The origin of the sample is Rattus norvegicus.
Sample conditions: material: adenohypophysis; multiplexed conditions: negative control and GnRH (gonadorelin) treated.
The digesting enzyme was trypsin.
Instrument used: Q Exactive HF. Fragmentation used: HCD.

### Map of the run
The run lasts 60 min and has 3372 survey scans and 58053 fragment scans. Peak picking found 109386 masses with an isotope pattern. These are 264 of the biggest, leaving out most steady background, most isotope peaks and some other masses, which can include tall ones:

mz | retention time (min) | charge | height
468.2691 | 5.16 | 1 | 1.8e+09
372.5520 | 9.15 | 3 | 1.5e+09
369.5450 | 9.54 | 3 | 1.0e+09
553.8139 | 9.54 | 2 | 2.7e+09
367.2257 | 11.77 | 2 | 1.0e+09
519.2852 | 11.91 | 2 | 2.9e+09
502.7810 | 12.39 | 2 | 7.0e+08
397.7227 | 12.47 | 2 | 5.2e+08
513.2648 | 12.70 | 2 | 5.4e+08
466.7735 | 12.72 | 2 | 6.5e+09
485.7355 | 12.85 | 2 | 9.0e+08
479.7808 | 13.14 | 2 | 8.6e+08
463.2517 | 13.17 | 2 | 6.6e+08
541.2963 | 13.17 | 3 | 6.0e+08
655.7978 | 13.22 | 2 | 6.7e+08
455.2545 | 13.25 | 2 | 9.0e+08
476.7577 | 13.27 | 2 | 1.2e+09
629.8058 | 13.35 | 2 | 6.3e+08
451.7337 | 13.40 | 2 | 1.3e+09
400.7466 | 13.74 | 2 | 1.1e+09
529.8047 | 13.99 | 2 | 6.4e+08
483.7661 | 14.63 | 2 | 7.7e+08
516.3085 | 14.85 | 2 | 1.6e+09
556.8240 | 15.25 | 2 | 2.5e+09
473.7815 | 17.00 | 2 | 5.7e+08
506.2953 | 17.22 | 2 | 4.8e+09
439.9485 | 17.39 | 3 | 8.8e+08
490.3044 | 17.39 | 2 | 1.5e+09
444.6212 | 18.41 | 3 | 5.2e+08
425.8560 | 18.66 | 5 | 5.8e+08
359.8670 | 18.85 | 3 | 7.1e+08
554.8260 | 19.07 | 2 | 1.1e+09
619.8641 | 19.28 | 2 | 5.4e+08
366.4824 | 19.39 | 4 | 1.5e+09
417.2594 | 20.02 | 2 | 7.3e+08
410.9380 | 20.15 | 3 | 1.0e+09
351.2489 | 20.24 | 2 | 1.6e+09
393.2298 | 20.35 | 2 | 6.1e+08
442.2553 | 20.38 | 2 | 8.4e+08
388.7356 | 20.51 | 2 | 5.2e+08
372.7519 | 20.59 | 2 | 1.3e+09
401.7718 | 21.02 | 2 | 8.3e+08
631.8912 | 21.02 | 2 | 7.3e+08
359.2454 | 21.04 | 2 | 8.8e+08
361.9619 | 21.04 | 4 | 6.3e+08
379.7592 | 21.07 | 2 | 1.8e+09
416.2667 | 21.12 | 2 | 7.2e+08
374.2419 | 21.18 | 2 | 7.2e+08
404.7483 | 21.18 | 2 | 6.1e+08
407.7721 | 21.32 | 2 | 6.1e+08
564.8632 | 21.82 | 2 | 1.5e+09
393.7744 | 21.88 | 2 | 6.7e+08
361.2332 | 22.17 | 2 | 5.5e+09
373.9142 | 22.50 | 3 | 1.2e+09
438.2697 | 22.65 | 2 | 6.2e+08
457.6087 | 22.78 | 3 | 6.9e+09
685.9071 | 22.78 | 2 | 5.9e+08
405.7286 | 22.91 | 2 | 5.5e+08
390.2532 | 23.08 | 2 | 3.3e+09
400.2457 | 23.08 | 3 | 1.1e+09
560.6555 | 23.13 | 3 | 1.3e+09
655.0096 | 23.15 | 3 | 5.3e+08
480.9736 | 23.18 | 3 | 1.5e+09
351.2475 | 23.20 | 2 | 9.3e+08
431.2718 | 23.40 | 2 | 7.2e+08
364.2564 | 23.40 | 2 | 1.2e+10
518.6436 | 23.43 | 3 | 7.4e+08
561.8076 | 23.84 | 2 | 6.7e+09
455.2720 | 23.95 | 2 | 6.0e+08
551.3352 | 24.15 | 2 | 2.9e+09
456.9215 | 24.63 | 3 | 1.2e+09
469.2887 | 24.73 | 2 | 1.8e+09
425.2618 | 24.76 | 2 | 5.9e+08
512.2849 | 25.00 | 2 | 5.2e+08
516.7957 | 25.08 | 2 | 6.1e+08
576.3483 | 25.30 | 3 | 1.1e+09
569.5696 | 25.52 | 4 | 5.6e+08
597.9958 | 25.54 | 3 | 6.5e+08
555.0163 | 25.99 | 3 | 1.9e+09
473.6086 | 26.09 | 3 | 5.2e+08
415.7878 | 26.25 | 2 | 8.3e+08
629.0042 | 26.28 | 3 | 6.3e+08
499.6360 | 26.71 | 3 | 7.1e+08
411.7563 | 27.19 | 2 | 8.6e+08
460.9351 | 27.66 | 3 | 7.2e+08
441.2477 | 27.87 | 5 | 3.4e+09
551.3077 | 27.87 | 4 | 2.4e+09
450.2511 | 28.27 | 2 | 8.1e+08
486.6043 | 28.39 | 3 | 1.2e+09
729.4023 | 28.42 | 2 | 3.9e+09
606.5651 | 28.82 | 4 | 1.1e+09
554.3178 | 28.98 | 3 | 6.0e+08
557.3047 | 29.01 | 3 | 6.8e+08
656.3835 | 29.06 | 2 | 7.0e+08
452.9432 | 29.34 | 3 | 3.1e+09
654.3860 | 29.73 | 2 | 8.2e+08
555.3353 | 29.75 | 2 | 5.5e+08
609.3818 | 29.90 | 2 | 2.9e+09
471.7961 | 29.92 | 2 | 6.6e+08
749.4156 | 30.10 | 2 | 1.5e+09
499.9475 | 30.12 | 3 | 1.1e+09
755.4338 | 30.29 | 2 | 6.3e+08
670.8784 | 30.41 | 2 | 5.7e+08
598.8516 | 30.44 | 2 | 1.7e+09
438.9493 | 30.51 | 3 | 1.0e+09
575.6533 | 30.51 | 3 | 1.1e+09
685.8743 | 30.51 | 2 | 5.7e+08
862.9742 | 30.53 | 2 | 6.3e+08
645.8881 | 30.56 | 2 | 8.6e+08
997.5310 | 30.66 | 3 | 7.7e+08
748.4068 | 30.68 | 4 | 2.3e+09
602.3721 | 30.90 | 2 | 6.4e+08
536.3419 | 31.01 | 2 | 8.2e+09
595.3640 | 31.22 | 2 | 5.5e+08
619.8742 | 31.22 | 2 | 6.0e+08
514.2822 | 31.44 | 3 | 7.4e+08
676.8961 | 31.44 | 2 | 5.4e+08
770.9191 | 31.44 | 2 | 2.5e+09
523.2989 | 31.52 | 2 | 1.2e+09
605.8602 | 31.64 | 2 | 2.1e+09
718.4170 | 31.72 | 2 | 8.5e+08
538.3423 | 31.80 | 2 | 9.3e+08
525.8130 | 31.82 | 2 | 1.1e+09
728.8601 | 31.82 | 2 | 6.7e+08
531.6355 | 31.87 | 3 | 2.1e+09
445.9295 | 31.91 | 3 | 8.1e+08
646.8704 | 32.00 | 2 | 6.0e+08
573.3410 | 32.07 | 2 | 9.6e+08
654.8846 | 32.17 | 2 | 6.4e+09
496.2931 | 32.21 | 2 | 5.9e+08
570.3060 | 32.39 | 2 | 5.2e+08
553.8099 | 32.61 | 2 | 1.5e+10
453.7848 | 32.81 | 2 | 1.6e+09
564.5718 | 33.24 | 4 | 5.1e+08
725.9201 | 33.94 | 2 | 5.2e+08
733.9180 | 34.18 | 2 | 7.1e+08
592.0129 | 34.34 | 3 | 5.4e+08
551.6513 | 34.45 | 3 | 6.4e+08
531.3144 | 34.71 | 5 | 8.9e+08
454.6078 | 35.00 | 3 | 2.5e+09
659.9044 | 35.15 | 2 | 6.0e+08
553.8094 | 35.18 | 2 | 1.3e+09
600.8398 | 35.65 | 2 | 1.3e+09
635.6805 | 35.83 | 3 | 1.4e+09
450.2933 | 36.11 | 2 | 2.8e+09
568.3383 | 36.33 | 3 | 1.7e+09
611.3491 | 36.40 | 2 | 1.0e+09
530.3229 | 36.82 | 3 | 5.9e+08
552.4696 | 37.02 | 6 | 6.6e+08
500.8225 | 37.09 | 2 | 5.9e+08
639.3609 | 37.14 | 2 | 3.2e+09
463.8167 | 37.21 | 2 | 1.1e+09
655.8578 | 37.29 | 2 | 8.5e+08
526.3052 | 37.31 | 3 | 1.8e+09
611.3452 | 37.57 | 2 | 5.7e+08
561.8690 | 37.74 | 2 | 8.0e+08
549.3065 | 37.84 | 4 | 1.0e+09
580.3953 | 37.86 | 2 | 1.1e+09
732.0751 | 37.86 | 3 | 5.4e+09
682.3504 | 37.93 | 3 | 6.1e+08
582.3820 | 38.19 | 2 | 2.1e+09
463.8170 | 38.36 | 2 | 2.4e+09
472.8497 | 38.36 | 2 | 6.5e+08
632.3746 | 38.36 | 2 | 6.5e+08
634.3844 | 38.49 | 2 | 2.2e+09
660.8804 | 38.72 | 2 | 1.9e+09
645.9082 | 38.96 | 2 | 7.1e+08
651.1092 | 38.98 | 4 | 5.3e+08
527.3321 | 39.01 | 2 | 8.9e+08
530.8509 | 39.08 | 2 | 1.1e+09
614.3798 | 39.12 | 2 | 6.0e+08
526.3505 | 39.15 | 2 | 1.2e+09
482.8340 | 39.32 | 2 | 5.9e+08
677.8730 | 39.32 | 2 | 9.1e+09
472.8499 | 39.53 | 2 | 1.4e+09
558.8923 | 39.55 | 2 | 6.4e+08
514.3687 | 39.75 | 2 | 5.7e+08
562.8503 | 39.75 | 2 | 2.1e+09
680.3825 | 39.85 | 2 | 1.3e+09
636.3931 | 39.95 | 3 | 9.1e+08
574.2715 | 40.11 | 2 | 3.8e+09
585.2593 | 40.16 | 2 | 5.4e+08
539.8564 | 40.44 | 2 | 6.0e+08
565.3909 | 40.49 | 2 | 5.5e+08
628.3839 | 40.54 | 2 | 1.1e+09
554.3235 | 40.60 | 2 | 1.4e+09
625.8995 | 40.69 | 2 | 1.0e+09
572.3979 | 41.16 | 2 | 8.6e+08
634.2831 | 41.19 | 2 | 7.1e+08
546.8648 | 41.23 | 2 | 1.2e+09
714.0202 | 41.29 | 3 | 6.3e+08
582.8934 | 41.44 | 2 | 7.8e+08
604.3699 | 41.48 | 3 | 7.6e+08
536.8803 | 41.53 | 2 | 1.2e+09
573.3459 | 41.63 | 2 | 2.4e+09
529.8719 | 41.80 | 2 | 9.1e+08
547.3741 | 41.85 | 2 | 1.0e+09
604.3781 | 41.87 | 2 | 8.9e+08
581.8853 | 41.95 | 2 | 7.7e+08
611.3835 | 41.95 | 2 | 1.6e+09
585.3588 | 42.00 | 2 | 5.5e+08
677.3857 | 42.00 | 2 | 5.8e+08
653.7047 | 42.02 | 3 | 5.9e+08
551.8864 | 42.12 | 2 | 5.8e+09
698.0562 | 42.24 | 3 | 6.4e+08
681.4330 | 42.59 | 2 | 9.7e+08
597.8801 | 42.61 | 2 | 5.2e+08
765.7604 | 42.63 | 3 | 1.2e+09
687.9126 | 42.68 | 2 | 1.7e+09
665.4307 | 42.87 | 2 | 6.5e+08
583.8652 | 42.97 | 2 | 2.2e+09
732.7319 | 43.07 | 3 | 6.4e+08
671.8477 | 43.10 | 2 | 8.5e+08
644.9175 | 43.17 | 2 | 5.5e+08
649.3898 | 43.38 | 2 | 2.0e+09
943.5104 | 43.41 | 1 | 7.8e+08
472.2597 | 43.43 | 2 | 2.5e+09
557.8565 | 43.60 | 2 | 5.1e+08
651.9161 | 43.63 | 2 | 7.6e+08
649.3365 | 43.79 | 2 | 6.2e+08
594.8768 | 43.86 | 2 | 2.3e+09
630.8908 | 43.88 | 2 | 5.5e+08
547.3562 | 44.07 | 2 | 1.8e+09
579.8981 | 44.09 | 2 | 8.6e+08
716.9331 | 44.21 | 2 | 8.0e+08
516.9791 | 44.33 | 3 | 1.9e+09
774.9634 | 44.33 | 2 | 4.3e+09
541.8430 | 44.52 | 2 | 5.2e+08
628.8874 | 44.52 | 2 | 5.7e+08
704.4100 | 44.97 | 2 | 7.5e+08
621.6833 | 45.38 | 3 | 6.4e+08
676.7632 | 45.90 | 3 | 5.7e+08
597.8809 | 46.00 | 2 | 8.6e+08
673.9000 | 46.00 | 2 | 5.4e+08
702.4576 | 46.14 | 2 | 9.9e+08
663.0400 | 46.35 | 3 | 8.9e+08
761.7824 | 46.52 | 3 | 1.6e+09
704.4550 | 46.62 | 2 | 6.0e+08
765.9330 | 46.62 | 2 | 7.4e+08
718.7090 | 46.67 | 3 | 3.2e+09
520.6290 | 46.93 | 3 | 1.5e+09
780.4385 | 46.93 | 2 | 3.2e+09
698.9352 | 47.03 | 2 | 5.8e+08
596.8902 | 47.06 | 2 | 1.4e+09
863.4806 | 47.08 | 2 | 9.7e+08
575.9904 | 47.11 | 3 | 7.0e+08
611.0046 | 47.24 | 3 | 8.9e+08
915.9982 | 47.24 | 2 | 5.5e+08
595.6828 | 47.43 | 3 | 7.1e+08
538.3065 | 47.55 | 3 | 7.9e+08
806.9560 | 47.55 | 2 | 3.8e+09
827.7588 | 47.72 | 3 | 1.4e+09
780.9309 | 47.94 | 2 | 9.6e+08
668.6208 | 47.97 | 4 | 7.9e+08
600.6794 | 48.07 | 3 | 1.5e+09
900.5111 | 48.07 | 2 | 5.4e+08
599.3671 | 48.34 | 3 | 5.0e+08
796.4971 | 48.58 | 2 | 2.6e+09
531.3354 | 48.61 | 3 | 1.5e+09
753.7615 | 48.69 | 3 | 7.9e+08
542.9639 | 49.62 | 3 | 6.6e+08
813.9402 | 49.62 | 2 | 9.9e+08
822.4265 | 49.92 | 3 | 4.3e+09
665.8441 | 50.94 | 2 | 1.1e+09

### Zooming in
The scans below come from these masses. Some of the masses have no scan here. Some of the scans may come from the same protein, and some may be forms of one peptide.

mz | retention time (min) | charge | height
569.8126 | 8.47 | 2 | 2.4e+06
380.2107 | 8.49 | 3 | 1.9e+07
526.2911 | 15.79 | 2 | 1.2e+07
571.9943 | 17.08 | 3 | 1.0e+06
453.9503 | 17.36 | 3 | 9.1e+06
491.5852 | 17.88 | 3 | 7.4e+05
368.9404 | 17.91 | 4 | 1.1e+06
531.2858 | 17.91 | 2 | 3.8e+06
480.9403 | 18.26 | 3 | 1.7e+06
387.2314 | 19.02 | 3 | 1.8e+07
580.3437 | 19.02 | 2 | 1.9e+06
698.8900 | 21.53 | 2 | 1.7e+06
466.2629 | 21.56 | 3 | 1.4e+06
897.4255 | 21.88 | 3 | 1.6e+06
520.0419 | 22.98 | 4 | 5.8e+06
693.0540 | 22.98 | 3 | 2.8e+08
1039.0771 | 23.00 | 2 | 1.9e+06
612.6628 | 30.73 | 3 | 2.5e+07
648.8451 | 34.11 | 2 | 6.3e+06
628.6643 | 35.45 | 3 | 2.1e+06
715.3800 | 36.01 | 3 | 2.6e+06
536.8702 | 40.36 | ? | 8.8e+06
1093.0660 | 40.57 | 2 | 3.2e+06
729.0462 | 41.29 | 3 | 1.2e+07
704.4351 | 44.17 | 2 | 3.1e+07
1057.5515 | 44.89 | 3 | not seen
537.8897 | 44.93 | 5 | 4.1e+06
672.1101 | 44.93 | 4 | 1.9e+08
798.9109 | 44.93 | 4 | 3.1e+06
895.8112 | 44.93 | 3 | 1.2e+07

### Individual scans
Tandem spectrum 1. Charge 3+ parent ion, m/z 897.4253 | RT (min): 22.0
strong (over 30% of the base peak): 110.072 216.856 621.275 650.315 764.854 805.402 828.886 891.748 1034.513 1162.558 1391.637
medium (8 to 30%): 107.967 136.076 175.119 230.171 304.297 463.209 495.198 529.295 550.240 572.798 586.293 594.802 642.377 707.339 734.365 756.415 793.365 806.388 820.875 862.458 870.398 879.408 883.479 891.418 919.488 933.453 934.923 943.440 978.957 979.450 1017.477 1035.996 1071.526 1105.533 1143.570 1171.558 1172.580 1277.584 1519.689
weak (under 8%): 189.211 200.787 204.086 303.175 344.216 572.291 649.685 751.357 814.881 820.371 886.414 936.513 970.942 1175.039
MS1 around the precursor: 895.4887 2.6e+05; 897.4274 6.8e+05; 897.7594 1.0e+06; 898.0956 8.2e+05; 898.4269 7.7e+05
Assignment: [TMT6plex]-NGQINYDHQNDGATQALASC[Carbamidomethyl]QR
Assignment confidence: 0.99
Runners-up: n/a
Labelled peaks:
ion	m/z
imm H	110.072
imm Y	136.076
y1	175.119
intact tag	230.171
y2	303.175
b1	344.216
y3	463.209
internal DHQN	495.198
b3	529.295
y4	550.240
b8 2+	586.293
y5	621.275
b4	642.377
b9 2+	650.315
b10 2+	707.339
y6	734.365
y14-H2O 2+	751.357
b5	756.415
b11 2+	764.854
b12 2+	793.365
y7	805.402
b13-NH3 2+	820.371
b13-NH3 2+ 13C	820.875
b13 2+	828.886
b14-H2O 2+	870.398
b14 2+	879.408
precursor-H2O 3+	891.418
precursor-NH3 3+	891.748
b6	919.488
y8	933.453
b15-NH3 2+	934.923
b15 2+	943.440
b16 2+	978.957
b16 2+ 13C	979.450
b7-NH3	1017.477
b7	1034.513
y10	1105.533
a8	1143.570
y11	1162.558
b8	1171.558
y12	1277.584
y13	1391.637
y14	1519.689

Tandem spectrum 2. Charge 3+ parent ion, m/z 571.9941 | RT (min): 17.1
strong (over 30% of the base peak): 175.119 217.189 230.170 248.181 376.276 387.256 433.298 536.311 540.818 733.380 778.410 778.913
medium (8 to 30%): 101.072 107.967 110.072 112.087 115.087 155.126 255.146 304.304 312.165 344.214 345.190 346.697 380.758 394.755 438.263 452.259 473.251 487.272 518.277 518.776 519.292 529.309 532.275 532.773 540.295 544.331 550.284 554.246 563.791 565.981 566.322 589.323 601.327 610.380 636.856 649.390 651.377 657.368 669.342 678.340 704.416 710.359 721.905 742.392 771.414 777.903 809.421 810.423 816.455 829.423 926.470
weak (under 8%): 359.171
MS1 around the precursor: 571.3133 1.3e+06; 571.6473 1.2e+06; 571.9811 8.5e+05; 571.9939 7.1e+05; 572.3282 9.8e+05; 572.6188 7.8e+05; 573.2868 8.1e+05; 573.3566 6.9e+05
Assignment: [TMT6plex]-K[TMT6plex]NSPGN[Deamidated]GSALGPR
Assignment confidence: 0.60
Runners-up: n/a
Labelled peaks:
ion	m/z
imm R-NH3	112.087
y1	175.119
intact tag	230.170
y2-NH3	255.146
y3-NH3	312.165
b3 2+	394.755
b6 2+	529.309
precursor-NH3 3+	566.322
b8 2+	601.327
b9 2+	636.856
y7	657.368
b11 2+	721.905
y9	829.423
y10	926.470

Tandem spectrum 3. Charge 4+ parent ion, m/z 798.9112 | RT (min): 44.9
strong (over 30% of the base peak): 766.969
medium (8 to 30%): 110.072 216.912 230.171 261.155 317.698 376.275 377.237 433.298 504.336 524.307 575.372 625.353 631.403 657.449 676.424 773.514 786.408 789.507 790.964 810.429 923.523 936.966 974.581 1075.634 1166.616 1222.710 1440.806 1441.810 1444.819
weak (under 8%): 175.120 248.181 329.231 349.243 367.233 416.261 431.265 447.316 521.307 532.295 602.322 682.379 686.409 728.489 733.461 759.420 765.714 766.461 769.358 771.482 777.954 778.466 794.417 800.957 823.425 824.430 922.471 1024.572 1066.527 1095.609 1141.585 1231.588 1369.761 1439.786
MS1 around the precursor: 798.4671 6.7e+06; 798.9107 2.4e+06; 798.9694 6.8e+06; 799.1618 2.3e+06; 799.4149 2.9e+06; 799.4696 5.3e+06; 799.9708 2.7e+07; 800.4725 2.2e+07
Assignment: unidentified

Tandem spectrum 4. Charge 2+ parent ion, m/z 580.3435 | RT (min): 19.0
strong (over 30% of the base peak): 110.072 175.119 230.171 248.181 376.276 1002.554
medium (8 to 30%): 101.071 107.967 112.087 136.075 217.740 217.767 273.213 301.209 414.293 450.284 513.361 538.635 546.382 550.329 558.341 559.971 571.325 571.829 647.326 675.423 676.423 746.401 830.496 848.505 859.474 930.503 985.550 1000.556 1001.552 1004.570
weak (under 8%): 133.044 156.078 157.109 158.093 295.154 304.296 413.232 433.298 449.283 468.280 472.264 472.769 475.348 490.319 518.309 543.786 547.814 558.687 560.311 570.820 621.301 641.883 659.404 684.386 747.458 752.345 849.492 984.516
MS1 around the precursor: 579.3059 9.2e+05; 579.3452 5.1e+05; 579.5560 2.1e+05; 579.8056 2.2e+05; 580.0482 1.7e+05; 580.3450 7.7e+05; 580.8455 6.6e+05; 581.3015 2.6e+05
Assignment: [TMT6plex]-AIVYATHR
Assignment confidence: 0.99
Runners-up: n/a
Labelled peaks:
ion	m/z
imm H	110.072
imm R-NH3	112.087
imm Y	136.075
y1-H2O	157.109
y1-NH3	158.093
y1	175.119
intact tag	230.171
a1	273.213
y2-NH3	295.154
b1	301.209
y3	413.232
b2	414.293
b3	513.361
precursor-NH3 2+	571.829
y5	647.326
b4	676.423
y6	746.401
b5	747.458
b6-H2O	830.496
b6	848.505
y7	859.474
b7	985.550

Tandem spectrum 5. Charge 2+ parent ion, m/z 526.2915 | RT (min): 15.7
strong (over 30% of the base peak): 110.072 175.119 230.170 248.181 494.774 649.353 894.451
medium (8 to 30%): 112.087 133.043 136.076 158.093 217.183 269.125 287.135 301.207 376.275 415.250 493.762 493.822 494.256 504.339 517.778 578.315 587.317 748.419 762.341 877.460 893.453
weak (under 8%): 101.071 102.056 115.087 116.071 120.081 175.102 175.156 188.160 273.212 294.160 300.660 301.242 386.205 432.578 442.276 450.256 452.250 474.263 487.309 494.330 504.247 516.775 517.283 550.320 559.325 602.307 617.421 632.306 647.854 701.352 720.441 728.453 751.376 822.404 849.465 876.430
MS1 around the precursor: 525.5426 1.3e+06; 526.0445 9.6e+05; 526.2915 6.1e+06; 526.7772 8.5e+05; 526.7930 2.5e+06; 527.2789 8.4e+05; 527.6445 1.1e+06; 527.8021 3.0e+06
Assignment: [TMT6plex]-ANYAVER
Assignment confidence: 0.99
Runners-up: n/a
Labelled peaks:
ion	m/z
imm E	102.056
imm R-NH3	112.087
imm Y	136.076
y1-NH3	158.093
y1	175.119
intact tag	230.170
a1	273.212
y2-NH3	287.135
b1	301.207
y3-NH3	386.205
b2	415.250
y4	474.263
precursor-H2O 2+	517.283
precursor-NH3 2+	517.778
a3	550.320
b3	578.315
b4	649.353
b5	748.419
y6	751.376
a6	849.465
b6	877.460

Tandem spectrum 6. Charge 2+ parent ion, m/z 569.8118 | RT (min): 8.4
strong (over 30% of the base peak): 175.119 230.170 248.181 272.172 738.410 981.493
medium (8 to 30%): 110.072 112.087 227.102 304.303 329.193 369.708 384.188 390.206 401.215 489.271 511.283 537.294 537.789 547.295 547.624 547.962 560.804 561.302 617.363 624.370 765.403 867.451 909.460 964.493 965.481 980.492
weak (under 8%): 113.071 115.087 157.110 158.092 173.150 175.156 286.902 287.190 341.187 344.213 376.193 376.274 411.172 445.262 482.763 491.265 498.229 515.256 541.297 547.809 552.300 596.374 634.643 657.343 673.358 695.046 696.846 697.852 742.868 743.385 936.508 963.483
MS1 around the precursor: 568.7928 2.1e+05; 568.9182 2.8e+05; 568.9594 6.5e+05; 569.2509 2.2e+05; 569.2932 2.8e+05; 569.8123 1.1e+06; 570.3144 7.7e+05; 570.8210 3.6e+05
Assignment: [TMT6plex]-GSHLNPER
Assignment confidence: 0.95
Runners-up: n/a
Labelled peaks:
ion	m/z
imm H	110.072
imm R-NH3	112.087
y1-H2O	157.110
y1-NH3	158.092
y1	175.119
intact tag	230.170
b1	287.190
b5 2+	369.708
y3-NH3	384.188
y3	401.215
b7 2+	482.763
y4-NH3	498.229
b3	511.283
y4	515.256
precursor-H2O 2+	560.804
precursor-NH3 2+	561.302
a4	596.374
b4	624.370
b5	738.410
y6	765.403
a7	936.508
b7	964.493

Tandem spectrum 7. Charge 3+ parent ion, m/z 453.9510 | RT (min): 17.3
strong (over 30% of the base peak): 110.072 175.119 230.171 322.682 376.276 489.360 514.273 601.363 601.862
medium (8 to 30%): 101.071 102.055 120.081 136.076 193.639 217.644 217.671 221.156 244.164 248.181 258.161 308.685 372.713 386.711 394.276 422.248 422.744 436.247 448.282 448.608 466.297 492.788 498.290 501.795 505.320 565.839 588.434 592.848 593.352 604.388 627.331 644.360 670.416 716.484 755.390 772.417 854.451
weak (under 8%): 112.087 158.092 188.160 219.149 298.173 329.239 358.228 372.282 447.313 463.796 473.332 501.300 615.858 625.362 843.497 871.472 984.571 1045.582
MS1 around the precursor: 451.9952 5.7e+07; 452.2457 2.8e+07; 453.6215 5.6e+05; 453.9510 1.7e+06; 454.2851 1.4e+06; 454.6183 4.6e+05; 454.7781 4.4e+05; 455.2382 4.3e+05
Assignment: [TMT6plex]-REEQVIK[TMT6plex]
Assignment confidence: 0.99
Runners-up: n/a
Labelled peaks:
ion	m/z
imm Q	101.071
imm E	102.055
imm R-NH3	112.087
b1 2+	193.639
intact tag	230.171
b2 2+	258.161
b3 2+	322.682
y1	376.276
b4 2+	386.711
b5 2+	436.247
y2	489.360
b6 2+	492.788
b2-NH3	498.290
y3	588.434
b3-NH3	627.331
b3	644.360
y4	716.484
b4-NH3	755.390
b4	772.417
b5-NH3	854.451
b6	984.571

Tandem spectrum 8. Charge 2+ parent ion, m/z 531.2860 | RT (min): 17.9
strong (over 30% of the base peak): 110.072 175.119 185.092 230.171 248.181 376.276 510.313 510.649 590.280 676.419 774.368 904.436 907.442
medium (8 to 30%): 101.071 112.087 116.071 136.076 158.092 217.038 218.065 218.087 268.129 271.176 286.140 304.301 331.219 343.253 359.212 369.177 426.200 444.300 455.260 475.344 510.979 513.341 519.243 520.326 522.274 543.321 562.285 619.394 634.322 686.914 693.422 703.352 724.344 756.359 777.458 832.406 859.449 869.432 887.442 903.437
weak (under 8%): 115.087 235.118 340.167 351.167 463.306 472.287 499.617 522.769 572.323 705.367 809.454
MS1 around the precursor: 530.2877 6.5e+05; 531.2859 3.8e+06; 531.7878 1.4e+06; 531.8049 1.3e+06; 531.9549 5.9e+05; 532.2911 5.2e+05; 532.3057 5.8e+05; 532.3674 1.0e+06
Assignment: [TMT6plex]-EC[Carbamidomethyl]APSLR
Assignment confidence: 0.98
Runners-up: n/a
Labelled peaks:
ion	m/z
imm R-NH3	112.087
y1-NH3	158.092
y1	175.119
intact tag	230.171
y2-NH3	271.176
a1	331.219
b1	359.212
y4-NH3	455.260
y4	472.287
b2	519.243
precursor-H2O 2+	522.274
precursor-NH3 2+	522.769
y5	543.321
a3	562.285
b3	590.280
y6	703.352
b5-H2O	756.359
b5	774.368
a6	859.449
b6-H2O	869.432
b6	887.442

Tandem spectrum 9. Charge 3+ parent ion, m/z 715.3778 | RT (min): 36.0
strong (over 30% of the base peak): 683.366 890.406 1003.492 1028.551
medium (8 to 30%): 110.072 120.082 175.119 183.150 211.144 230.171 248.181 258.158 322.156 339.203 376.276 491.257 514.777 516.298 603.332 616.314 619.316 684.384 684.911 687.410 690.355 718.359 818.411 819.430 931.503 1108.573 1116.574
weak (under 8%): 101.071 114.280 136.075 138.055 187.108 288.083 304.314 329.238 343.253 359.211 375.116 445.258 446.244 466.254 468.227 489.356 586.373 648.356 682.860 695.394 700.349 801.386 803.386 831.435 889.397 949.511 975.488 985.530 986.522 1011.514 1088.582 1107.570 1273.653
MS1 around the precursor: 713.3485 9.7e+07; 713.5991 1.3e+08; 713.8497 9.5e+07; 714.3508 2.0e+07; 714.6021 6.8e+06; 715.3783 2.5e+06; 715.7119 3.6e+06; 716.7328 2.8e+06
Assignment: [TMT6plex]-NTASDGDLIPLQAQSTQR
Assignment confidence: 0.99
Runners-up: n/a
Labelled peaks:
ion	m/z
imm Q	101.071
y1	175.119
internal IP-CO	183.150
internal IP	211.144
intact tag	230.171
internal DGD	288.083
internal PLQ	339.203
internal SDGD	375.116
b2	445.258
y8 2+	466.254
y4	491.257
y9 2+	514.777
b3	516.298
b4	603.332
y5	619.316
y6	690.355
b5-H2O	700.349
b5	718.359
y7-NH3	801.386
y7	818.411
b7	890.406
y8	931.503
b8	1003.492
y9-NH3	1011.514
y9	1028.551
a9	1088.582
b9	1116.574

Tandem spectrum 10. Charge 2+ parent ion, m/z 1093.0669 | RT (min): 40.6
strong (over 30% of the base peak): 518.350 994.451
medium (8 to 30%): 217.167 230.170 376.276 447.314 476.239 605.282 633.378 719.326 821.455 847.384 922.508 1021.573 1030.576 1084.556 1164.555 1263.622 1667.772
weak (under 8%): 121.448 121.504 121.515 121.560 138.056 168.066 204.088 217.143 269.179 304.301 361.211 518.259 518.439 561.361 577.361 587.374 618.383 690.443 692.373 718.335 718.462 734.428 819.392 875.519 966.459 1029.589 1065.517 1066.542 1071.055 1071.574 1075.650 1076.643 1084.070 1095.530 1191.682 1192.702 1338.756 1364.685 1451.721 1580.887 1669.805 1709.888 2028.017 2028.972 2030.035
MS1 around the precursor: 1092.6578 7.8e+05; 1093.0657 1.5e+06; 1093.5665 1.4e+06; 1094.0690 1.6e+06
Assignment: unknown

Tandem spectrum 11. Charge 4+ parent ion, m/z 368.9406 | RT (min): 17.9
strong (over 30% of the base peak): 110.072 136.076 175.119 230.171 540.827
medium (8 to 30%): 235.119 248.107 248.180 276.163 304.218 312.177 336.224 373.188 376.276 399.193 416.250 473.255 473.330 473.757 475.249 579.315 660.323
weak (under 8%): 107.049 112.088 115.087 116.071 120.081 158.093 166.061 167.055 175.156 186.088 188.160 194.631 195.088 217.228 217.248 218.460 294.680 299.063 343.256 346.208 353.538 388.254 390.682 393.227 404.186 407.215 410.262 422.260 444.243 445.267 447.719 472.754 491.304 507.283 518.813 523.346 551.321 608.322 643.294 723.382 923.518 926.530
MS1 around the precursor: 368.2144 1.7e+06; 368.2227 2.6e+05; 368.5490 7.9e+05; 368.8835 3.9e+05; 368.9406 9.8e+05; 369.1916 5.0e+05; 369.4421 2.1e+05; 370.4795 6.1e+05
Assignment: [TMT6plex]-WYPHGQYHR
Assignment confidence: 0.99
Runners-up: n/a
Labelled peaks:
ion	m/z
imm H	110.072
imm R-NH3	112.088
imm Y	136.076
y1-NH3	158.093
y1	175.119
intact tag	230.171
y2	312.177
a1	388.254
y6-NH3 2+	390.682
y6 2+	399.193
b4 2+	407.215
b1	416.250
y7 2+	447.719
y3	475.249
a2	551.321
b2	579.315
y5-NH3	643.294
y5	660.323

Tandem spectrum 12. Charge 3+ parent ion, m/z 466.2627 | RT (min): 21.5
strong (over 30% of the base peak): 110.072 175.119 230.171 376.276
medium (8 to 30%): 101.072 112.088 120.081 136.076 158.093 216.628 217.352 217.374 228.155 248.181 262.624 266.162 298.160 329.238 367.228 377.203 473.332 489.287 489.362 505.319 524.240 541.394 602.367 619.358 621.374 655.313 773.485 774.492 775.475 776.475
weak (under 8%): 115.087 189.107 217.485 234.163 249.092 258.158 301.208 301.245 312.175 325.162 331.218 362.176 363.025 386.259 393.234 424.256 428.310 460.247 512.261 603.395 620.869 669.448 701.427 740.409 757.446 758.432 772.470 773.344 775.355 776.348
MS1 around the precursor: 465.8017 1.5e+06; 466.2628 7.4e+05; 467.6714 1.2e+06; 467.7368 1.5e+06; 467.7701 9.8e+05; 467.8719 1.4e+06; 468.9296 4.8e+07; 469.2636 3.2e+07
Assignment: [TMT6plex]-M[Oxidation]M[Oxidation]VGNNLK[TMT6plex]
Assignment confidence: 0.99
Runners-up: n/a
Labelled peaks:
ion	m/z
intact tag	230.171
y1	376.276
b1	377.203
y2	489.362
b2	524.240
y3	603.395
y5-NH3	757.446
b5-H2O	776.348

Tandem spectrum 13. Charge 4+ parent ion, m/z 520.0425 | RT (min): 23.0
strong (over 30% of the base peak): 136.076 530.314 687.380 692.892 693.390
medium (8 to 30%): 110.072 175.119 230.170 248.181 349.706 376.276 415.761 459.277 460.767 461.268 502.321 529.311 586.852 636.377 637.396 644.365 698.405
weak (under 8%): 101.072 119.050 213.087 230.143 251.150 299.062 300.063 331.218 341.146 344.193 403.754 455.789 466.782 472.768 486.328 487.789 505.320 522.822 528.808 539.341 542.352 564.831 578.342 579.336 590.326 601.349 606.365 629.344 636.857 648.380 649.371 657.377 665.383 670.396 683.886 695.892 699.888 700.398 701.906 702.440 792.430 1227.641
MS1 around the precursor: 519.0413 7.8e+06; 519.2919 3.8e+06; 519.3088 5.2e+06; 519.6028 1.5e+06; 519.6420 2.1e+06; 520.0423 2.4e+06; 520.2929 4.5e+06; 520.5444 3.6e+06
Assignment: [TMT6plex]-TQAYPDQK[TMT6plex]PGTSGLR
Assignment confidence: 0.99
Runners-up: n/a
Labelled peaks:
ion	m/z
imm Q	101.072
imm Y	136.076
y1	175.119
internal PD	213.087
intact tag	230.170
b1	331.218
internal PDQ	341.146
y7 2+	344.193
b2	459.277
a3	502.321
y8 2+	522.822
b3	530.314
y9-NH3 2+	578.342
y9 2+	586.852
y6	590.326
internal DQK[TMT6plex]	601.349
y10 2+	644.365
y11-H2O 2+	683.886
y7	687.380
y11 2+	692.892
y11 2+ 13C	693.390
b8 2+	695.892
internal PDQK[TMT6plex]	698.405

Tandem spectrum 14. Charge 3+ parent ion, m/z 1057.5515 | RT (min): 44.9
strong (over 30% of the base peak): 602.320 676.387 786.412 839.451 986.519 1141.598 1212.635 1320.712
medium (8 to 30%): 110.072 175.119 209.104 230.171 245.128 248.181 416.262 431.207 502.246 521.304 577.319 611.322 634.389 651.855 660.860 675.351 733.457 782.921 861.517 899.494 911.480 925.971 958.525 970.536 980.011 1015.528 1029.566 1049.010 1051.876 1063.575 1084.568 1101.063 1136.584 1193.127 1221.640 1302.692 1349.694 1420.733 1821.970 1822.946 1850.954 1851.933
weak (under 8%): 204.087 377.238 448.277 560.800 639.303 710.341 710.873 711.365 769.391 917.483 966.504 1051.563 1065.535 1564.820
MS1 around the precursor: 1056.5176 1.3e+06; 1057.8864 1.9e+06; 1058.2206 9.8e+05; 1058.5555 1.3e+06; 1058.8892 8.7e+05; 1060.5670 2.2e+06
Assignment: [TMT6plex]-GPHLVQSDGTVPFWAHAGNAIPSADQIR
Assignment confidence: 0.99
Runners-up: n/a
Labelled peaks:
ion	m/z
imm H	110.072
y1	175.119
internal AH	209.104
intact tag	230.171
internal PF	245.128
y3	416.262
internal PFW	431.207
internal PFWA	502.246
b3	521.304
b9 2+	560.800
b10 2+	611.322
b4	634.389
internal PFWAH	639.303
b11-H2O 2+	651.855
b11 2+	660.860
y13 2+	675.351
internal PFWAHA	710.341
y14 2+	710.873
b5	733.457
y7-NH3	769.391
b13 2+	782.921
y7	786.412
b6	861.517
y8	899.494
b15 2+	911.480
y17 2+	925.971
y18-H2O 2+	966.504
y9	970.536
b16 2+	980.011
b17 2+	1015.528
precursor-NH3 3+	1051.876
b8	1063.575
y10	1084.568
b19 2+	1101.063
b20 2+	1136.584
y11	1141.598
b21 2+	1193.127
y12	1212.635
b10	1221.640
b11-H2O	1302.692
b11	1320.712
y13	1349.694
y14	1420.733

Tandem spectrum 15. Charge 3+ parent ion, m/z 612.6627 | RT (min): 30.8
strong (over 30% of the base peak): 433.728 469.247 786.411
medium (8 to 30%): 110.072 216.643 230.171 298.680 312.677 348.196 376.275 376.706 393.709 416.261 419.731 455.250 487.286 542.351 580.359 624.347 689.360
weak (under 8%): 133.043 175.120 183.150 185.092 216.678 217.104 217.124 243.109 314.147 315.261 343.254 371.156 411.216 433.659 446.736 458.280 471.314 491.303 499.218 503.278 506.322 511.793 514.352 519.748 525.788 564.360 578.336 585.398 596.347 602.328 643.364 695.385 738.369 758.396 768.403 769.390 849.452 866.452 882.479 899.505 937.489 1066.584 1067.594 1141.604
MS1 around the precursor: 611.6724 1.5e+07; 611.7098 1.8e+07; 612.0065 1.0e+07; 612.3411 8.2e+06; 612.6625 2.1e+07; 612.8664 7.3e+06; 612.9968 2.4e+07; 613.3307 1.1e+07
Compared with scan 14, this peptide measures about 1334.67 Da lighter. Shared peaks include that scan's y1, y3, y7, y8 and y11. Moved by the same mass, divided by the ion's charge: that scan's b16 2+ to 312.677 (b3 2+ here), b17 2+ to 348.196 (b4 2+ here), b19 2+ to 433.728 (b6 2+ here), b20 2+ to 469.247 (b7 2+ here), b21 2+ to 525.788 (b8 2+ here).
Assignment: [TMT6plex]-WAHAGNAIPSADQIR
Assignment confidence: 0.99
Runners-up: n/a
Labelled peaks:
ion	m/z
imm H	110.072
y1	175.120
internal PS	185.092
intact tag	230.171
internal AGN	243.109
b3 2+	312.677
internal AGNA	314.147
b4 2+	348.196
internal PSAD	371.156
b5 2+	376.706
y7 2+	393.709
y3	416.261
b6 2+	433.728
b7 2+	469.247
b2	487.286
internal PSADQ	499.218
b8 2+	525.788
a3	596.347
y5	602.328
b3	624.347
y6	689.360
b4	695.385
y7-H2O	768.403
y7-NH3	769.390
y7	786.411
b6	866.452
y8	899.505
b7	937.489
y11	1141.604

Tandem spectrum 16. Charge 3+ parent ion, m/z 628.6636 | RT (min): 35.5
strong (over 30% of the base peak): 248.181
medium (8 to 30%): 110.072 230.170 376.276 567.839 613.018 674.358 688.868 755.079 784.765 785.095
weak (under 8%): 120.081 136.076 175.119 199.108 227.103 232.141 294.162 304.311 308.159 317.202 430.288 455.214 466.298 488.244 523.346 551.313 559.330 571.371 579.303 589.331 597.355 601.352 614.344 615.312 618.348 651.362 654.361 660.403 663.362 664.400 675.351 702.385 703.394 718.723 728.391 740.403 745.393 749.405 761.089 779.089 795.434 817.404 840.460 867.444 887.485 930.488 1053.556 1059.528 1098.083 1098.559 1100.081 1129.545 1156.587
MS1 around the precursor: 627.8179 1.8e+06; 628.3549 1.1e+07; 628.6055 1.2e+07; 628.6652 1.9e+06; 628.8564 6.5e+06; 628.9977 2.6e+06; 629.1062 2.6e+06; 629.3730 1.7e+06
Assignment: [TMT6plex]-M[Oxidation]THLPELDTLPSER
Assignment confidence: 0.99
Runners-up: n/a
Labelled peaks:
ion	m/z
imm H	110.072
y1	175.119
intact tag	230.170
b3 2+	308.159
y4	488.244
b3-CH4SO	551.313
b3	615.312
b4-CH4SO	664.400
y6	702.385
b4	728.391
y13-H2O 2+	745.393
y7	817.404
y8	930.488
y9	1059.528
y10	1156.587

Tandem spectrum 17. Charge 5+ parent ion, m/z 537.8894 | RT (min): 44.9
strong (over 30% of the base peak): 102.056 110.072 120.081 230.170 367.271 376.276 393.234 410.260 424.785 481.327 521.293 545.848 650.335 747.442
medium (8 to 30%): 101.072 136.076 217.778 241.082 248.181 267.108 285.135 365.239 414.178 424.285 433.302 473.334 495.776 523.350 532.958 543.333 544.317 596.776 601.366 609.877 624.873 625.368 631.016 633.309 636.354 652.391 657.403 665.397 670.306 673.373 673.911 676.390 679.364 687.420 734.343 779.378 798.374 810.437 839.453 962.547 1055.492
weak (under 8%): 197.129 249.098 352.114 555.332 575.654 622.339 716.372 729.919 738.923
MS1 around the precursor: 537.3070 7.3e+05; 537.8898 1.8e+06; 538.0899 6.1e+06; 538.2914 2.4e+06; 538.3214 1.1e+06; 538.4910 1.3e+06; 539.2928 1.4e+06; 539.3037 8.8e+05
Assignment: [TMT6plex]-YQEEFEHFQQELDK[TMT6plex]K[TMT6plex]
Assignment confidence: 0.99
Runners-up: n/a
Labelled peaks:
ion	m/z
imm Q	101.072
imm E	102.056
imm H	110.072
imm F	120.081
imm Y	136.076
intact tag	230.170
internal EH-H2O	249.098
internal EH	267.108
internal HF	285.135
a1	365.239
y2 2+	367.271
y1	376.276
b1	393.234
internal FEH	414.178
y3 2+	424.785
y4 2+	481.327
b2	521.293
y9 3+	544.317
y5 2+	545.848
b7 2+	596.776
y6-NH3 2+	601.366
y6 2+	609.877
a3	622.339
b3-NH3	633.309
y11 3+	636.354
b3	650.335
y7-NH3 2+	665.397
b8 2+	670.306
y7 2+	673.911
y12 3+	679.364
b9 2+	734.343
y8-NH3 2+	738.923
y8 2+	747.442
b4	779.378
b10 2+	798.374
b6	1055.492

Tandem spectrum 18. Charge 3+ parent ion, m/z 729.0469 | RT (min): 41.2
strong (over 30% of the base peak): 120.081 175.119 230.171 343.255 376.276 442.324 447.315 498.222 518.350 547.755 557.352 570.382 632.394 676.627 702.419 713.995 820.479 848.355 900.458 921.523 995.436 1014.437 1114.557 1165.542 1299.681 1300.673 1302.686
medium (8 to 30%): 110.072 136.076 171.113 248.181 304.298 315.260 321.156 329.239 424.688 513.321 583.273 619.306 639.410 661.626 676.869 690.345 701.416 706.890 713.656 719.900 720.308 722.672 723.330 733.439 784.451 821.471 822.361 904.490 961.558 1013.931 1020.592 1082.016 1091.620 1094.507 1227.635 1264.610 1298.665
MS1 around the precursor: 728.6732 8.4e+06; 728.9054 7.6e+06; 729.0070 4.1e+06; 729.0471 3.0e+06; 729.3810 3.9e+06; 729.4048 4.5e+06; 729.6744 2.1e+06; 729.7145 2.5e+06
Assignment: [TMT6plex]-MDENEFVAVTSTNAAK[TMT6plex]
Assignment confidence: 0.99
Runners-up: n/a
Labelled peaks:
ion	m/z
imm F	120.081
intact tag	230.171
y1	376.276
y2	447.315
y3	518.350
y4	632.394
y5	733.439
y6	820.479
y7-NH3	904.490
y7	921.523
b6	995.436
y8	1020.592
y9	1091.620
b7	1094.507
b8	1165.542
b9	1264.610

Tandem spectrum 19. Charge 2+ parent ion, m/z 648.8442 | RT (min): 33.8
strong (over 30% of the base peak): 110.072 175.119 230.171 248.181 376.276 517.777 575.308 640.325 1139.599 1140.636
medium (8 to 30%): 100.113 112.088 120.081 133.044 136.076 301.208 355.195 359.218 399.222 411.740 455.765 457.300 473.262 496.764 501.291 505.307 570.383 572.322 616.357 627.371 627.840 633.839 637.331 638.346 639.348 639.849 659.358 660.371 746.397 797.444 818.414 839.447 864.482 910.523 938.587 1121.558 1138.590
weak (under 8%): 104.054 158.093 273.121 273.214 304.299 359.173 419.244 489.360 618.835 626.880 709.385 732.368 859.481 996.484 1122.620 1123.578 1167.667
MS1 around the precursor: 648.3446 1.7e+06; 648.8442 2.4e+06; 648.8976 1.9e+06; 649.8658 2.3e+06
Assignment: unassigned

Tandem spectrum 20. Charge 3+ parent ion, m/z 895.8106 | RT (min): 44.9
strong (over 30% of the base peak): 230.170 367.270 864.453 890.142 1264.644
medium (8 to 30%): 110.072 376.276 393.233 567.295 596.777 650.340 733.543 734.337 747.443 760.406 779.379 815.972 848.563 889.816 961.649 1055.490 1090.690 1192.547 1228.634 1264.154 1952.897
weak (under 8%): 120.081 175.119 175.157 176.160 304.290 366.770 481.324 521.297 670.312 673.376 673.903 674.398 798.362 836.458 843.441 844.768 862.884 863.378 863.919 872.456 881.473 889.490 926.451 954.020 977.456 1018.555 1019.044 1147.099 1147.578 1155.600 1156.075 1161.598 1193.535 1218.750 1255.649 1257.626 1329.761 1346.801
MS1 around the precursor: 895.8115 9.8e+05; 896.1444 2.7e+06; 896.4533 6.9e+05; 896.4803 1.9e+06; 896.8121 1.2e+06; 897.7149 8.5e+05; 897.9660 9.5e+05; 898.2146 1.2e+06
Same neutral mass as scan 17, in a different charge state and at about the same time. Recurring here: scan 17's b8 2+, b9 2+, b10 2+, y1, y2 2+, y4 2+, y7 2+ and y8 2+.
Assignment: [TMT6plex]-YQEEFEHFQQELDK[TMT6plex]K[TMT6plex]
Assignment confidence: 0.99
Runners-up: n/a
Labelled peaks:
ion	m/z
imm H	110.072
imm F	120.081
intact tag	230.170
y2 2+	367.270
y1	376.276
b1	393.233
y4 2+	481.324
b2	521.297
b7 2+	596.777
b3	650.340
b8 2+	670.312
y7 2+	673.903
y2	733.543
b9 2+	734.337
y8 2+	747.443
b4	779.379
b10 2+	798.362
y9 2+	815.972
y3	848.563
b11 2+	862.884
b11 2+ 13C	863.378
precursor-H2O 3+	889.816
precursor-NH3 3+	890.142
b5	926.451
y11 2+	954.020
y4	961.649
y12 2+	1018.555
b6	1055.490
y5	1090.690
y14 2+	1147.099
b7	1192.547
y6	1218.750
y7-NH3	1329.761
y7	1346.801
b13	1952.897

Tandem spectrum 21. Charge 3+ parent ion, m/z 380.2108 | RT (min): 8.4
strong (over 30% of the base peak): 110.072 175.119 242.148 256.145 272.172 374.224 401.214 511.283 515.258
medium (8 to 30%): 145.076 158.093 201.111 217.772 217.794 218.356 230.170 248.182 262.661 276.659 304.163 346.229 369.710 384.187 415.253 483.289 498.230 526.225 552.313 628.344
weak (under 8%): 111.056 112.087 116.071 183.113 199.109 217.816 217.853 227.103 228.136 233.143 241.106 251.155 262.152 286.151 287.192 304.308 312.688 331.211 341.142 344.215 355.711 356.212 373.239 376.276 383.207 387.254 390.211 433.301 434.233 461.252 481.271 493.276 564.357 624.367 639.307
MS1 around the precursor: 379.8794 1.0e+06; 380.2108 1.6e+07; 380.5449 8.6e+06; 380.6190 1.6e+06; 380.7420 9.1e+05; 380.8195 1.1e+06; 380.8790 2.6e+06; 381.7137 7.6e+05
The same neutral mass as scan 6, at another charge and at about the same time. The peaks in common include that scan's b1, b3, b4, b5 2+, y1, y3 and y4.
Assignment: [TMT6plex]-GSHLNPER
Assignment confidence: 0.99
Runners-up: n/a
Labelled peaks:
ion	m/z
imm H	110.072
imm R-NH3	112.087
y1-NH3	158.093
y1	175.119
internal PE-CO	199.109
y3 2+	201.111
internal PE	227.103
internal LN	228.136
intact tag	230.170
b3 2+	256.145
y2-H2O	286.151
b1	287.192
y2	304.163
b4 2+	312.688
a2	346.229
b2-H2O	356.212
b5 2+	369.710
b2	374.224
y6 2+	383.207
y3-NH3	384.187
y3	401.214
a3	483.289
b3-H2O	493.276
y4-NH3	498.230
b3	511.283
y4	515.258
b4	624.367
y5	628.344

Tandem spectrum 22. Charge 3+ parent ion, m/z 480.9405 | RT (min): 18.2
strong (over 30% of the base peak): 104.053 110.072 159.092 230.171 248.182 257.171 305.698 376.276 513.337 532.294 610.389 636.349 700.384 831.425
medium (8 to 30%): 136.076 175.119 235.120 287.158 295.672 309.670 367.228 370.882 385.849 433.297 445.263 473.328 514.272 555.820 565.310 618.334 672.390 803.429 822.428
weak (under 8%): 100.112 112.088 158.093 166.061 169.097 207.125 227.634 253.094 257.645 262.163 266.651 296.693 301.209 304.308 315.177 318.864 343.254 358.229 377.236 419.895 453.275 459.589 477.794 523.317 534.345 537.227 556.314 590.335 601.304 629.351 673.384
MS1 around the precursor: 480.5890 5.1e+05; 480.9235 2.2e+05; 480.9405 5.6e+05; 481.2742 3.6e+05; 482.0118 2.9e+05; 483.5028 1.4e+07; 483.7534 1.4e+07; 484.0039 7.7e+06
Assignment: [TMT6plex]-QSSPAMPHK[TMT6plex]
Assignment confidence: 0.99
Runners-up: n/a
Labelled peaks:
ion	m/z
imm M	104.053
imm H	110.072
internal PA	169.097
internal PH-CO	207.125
intact tag	230.171
internal PH	235.120
y2 2+	257.171
y3 2+	305.698
b1	358.229
y1	376.276
b2	445.263
y2	513.337
b3	532.294
y3	610.389
b4	629.351
a5	672.390
b5	700.384
a6	803.429
b6	831.425

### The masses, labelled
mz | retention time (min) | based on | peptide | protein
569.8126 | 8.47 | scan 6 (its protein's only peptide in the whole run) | [TMT6plex]-GSHLNPER | Aars2 (rests on one peptide)
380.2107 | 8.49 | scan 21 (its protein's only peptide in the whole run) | [TMT6plex]-GSHLNPER | Aars2 (rests on one peptide)
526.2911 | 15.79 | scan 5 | [TMT6plex]-ANYAVER | Tbl3
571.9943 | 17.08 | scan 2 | [TMT6plex]-K[TMT6plex]NSPGN[Deamidated]GSALGPR (uncertain) | Tnik, if the peptide is right
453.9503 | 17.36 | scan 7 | [TMT6plex]-REEQVIK[TMT6plex] | Tbl3
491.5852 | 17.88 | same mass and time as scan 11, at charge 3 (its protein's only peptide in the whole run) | [TMT6plex]-WYPHGQYHR | Mrpl42 (rests on one peptide)
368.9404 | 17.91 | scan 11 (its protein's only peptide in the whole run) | [TMT6plex]-WYPHGQYHR | Mrpl42 (rests on one peptide)
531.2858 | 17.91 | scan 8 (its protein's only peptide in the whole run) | [TMT6plex]-EC[Carbamidomethyl]APSLR | Birc3 (rests on one peptide)
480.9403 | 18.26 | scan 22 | [TMT6plex]-QSSPAMPHK[TMT6plex] | Tnik
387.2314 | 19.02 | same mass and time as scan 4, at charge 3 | [TMT6plex]-AIVYATHR | Psmb8
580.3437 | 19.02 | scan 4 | [TMT6plex]-AIVYATHR | Psmb8
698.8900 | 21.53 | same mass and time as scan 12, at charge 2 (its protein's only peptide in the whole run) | [TMT6plex]-M[Oxidation]M[Oxidation]VGNNLK[TMT6plex] | Ppp3r1 (or a close relative) (rests on one peptide)
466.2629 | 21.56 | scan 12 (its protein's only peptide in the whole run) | [TMT6plex]-M[Oxidation]M[Oxidation]VGNNLK[TMT6plex] | Ppp3r1 (or a close relative) (rests on one peptide)
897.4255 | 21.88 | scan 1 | [TMT6plex]-NGQINYDHQNDGATQALASC[Carbamidomethyl]QR | Lman1
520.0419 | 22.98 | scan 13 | [TMT6plex]-TQAYPDQK[TMT6plex]PGTSGLR | Pgm1
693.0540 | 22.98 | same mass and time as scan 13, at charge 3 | [TMT6plex]-TQAYPDQK[TMT6plex]PGTSGLR | Pgm1
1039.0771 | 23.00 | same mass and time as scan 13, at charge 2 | [TMT6plex]-TQAYPDQK[TMT6plex]PGTSGLR | Pgm1
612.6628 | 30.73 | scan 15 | [TMT6plex]-WAHAGNAIPSADQIR | Lman1
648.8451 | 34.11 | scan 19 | no label | -
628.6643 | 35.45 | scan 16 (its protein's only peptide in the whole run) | [TMT6plex]-M[Oxidation]THLPELDTLPSER | Sec24b (rests on one peptide)
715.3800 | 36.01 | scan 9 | [TMT6plex]-NTASDGDLIPLQAQSTQR | Tbl3
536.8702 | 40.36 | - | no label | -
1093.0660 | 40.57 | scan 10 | no label | -
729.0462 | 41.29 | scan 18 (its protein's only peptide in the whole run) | [TMT6plex]-MDENEFVAVTSTNAAK[TMT6plex] | Dpysl4 (rests on one peptide)
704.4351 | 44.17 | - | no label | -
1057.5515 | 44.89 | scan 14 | [TMT6plex]-GPHLVQSDGTVPFWAHAGNAIPSADQIR | Lman1
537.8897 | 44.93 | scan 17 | [TMT6plex]-YQEEFEHFQQELDK[TMT6plex]K[TMT6plex] | Lman1
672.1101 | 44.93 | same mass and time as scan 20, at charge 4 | [TMT6plex]-YQEEFEHFQQELDK[TMT6plex]K[TMT6plex] | Lman1
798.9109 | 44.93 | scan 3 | no label | -
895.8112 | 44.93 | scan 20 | [TMT6plex]-YQEEFEHFQQELDK[TMT6plex]K[TMT6plex] | Lman1

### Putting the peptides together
- Scans 1, 14, 15, 17 and 20: 4 peptides of Protein ERGIC-53 (Lman1, Q62902). These scans cover residues 62-89, 179-200 and 297-311 of its 517 residues.
- Scans 5, 7 and 9: 3 peptides of Transducin beta-like protein 3 (Tbl3, Q5U2W5). These scans cover residues 13-19, 459-476 and 647-653 of its 800 residues.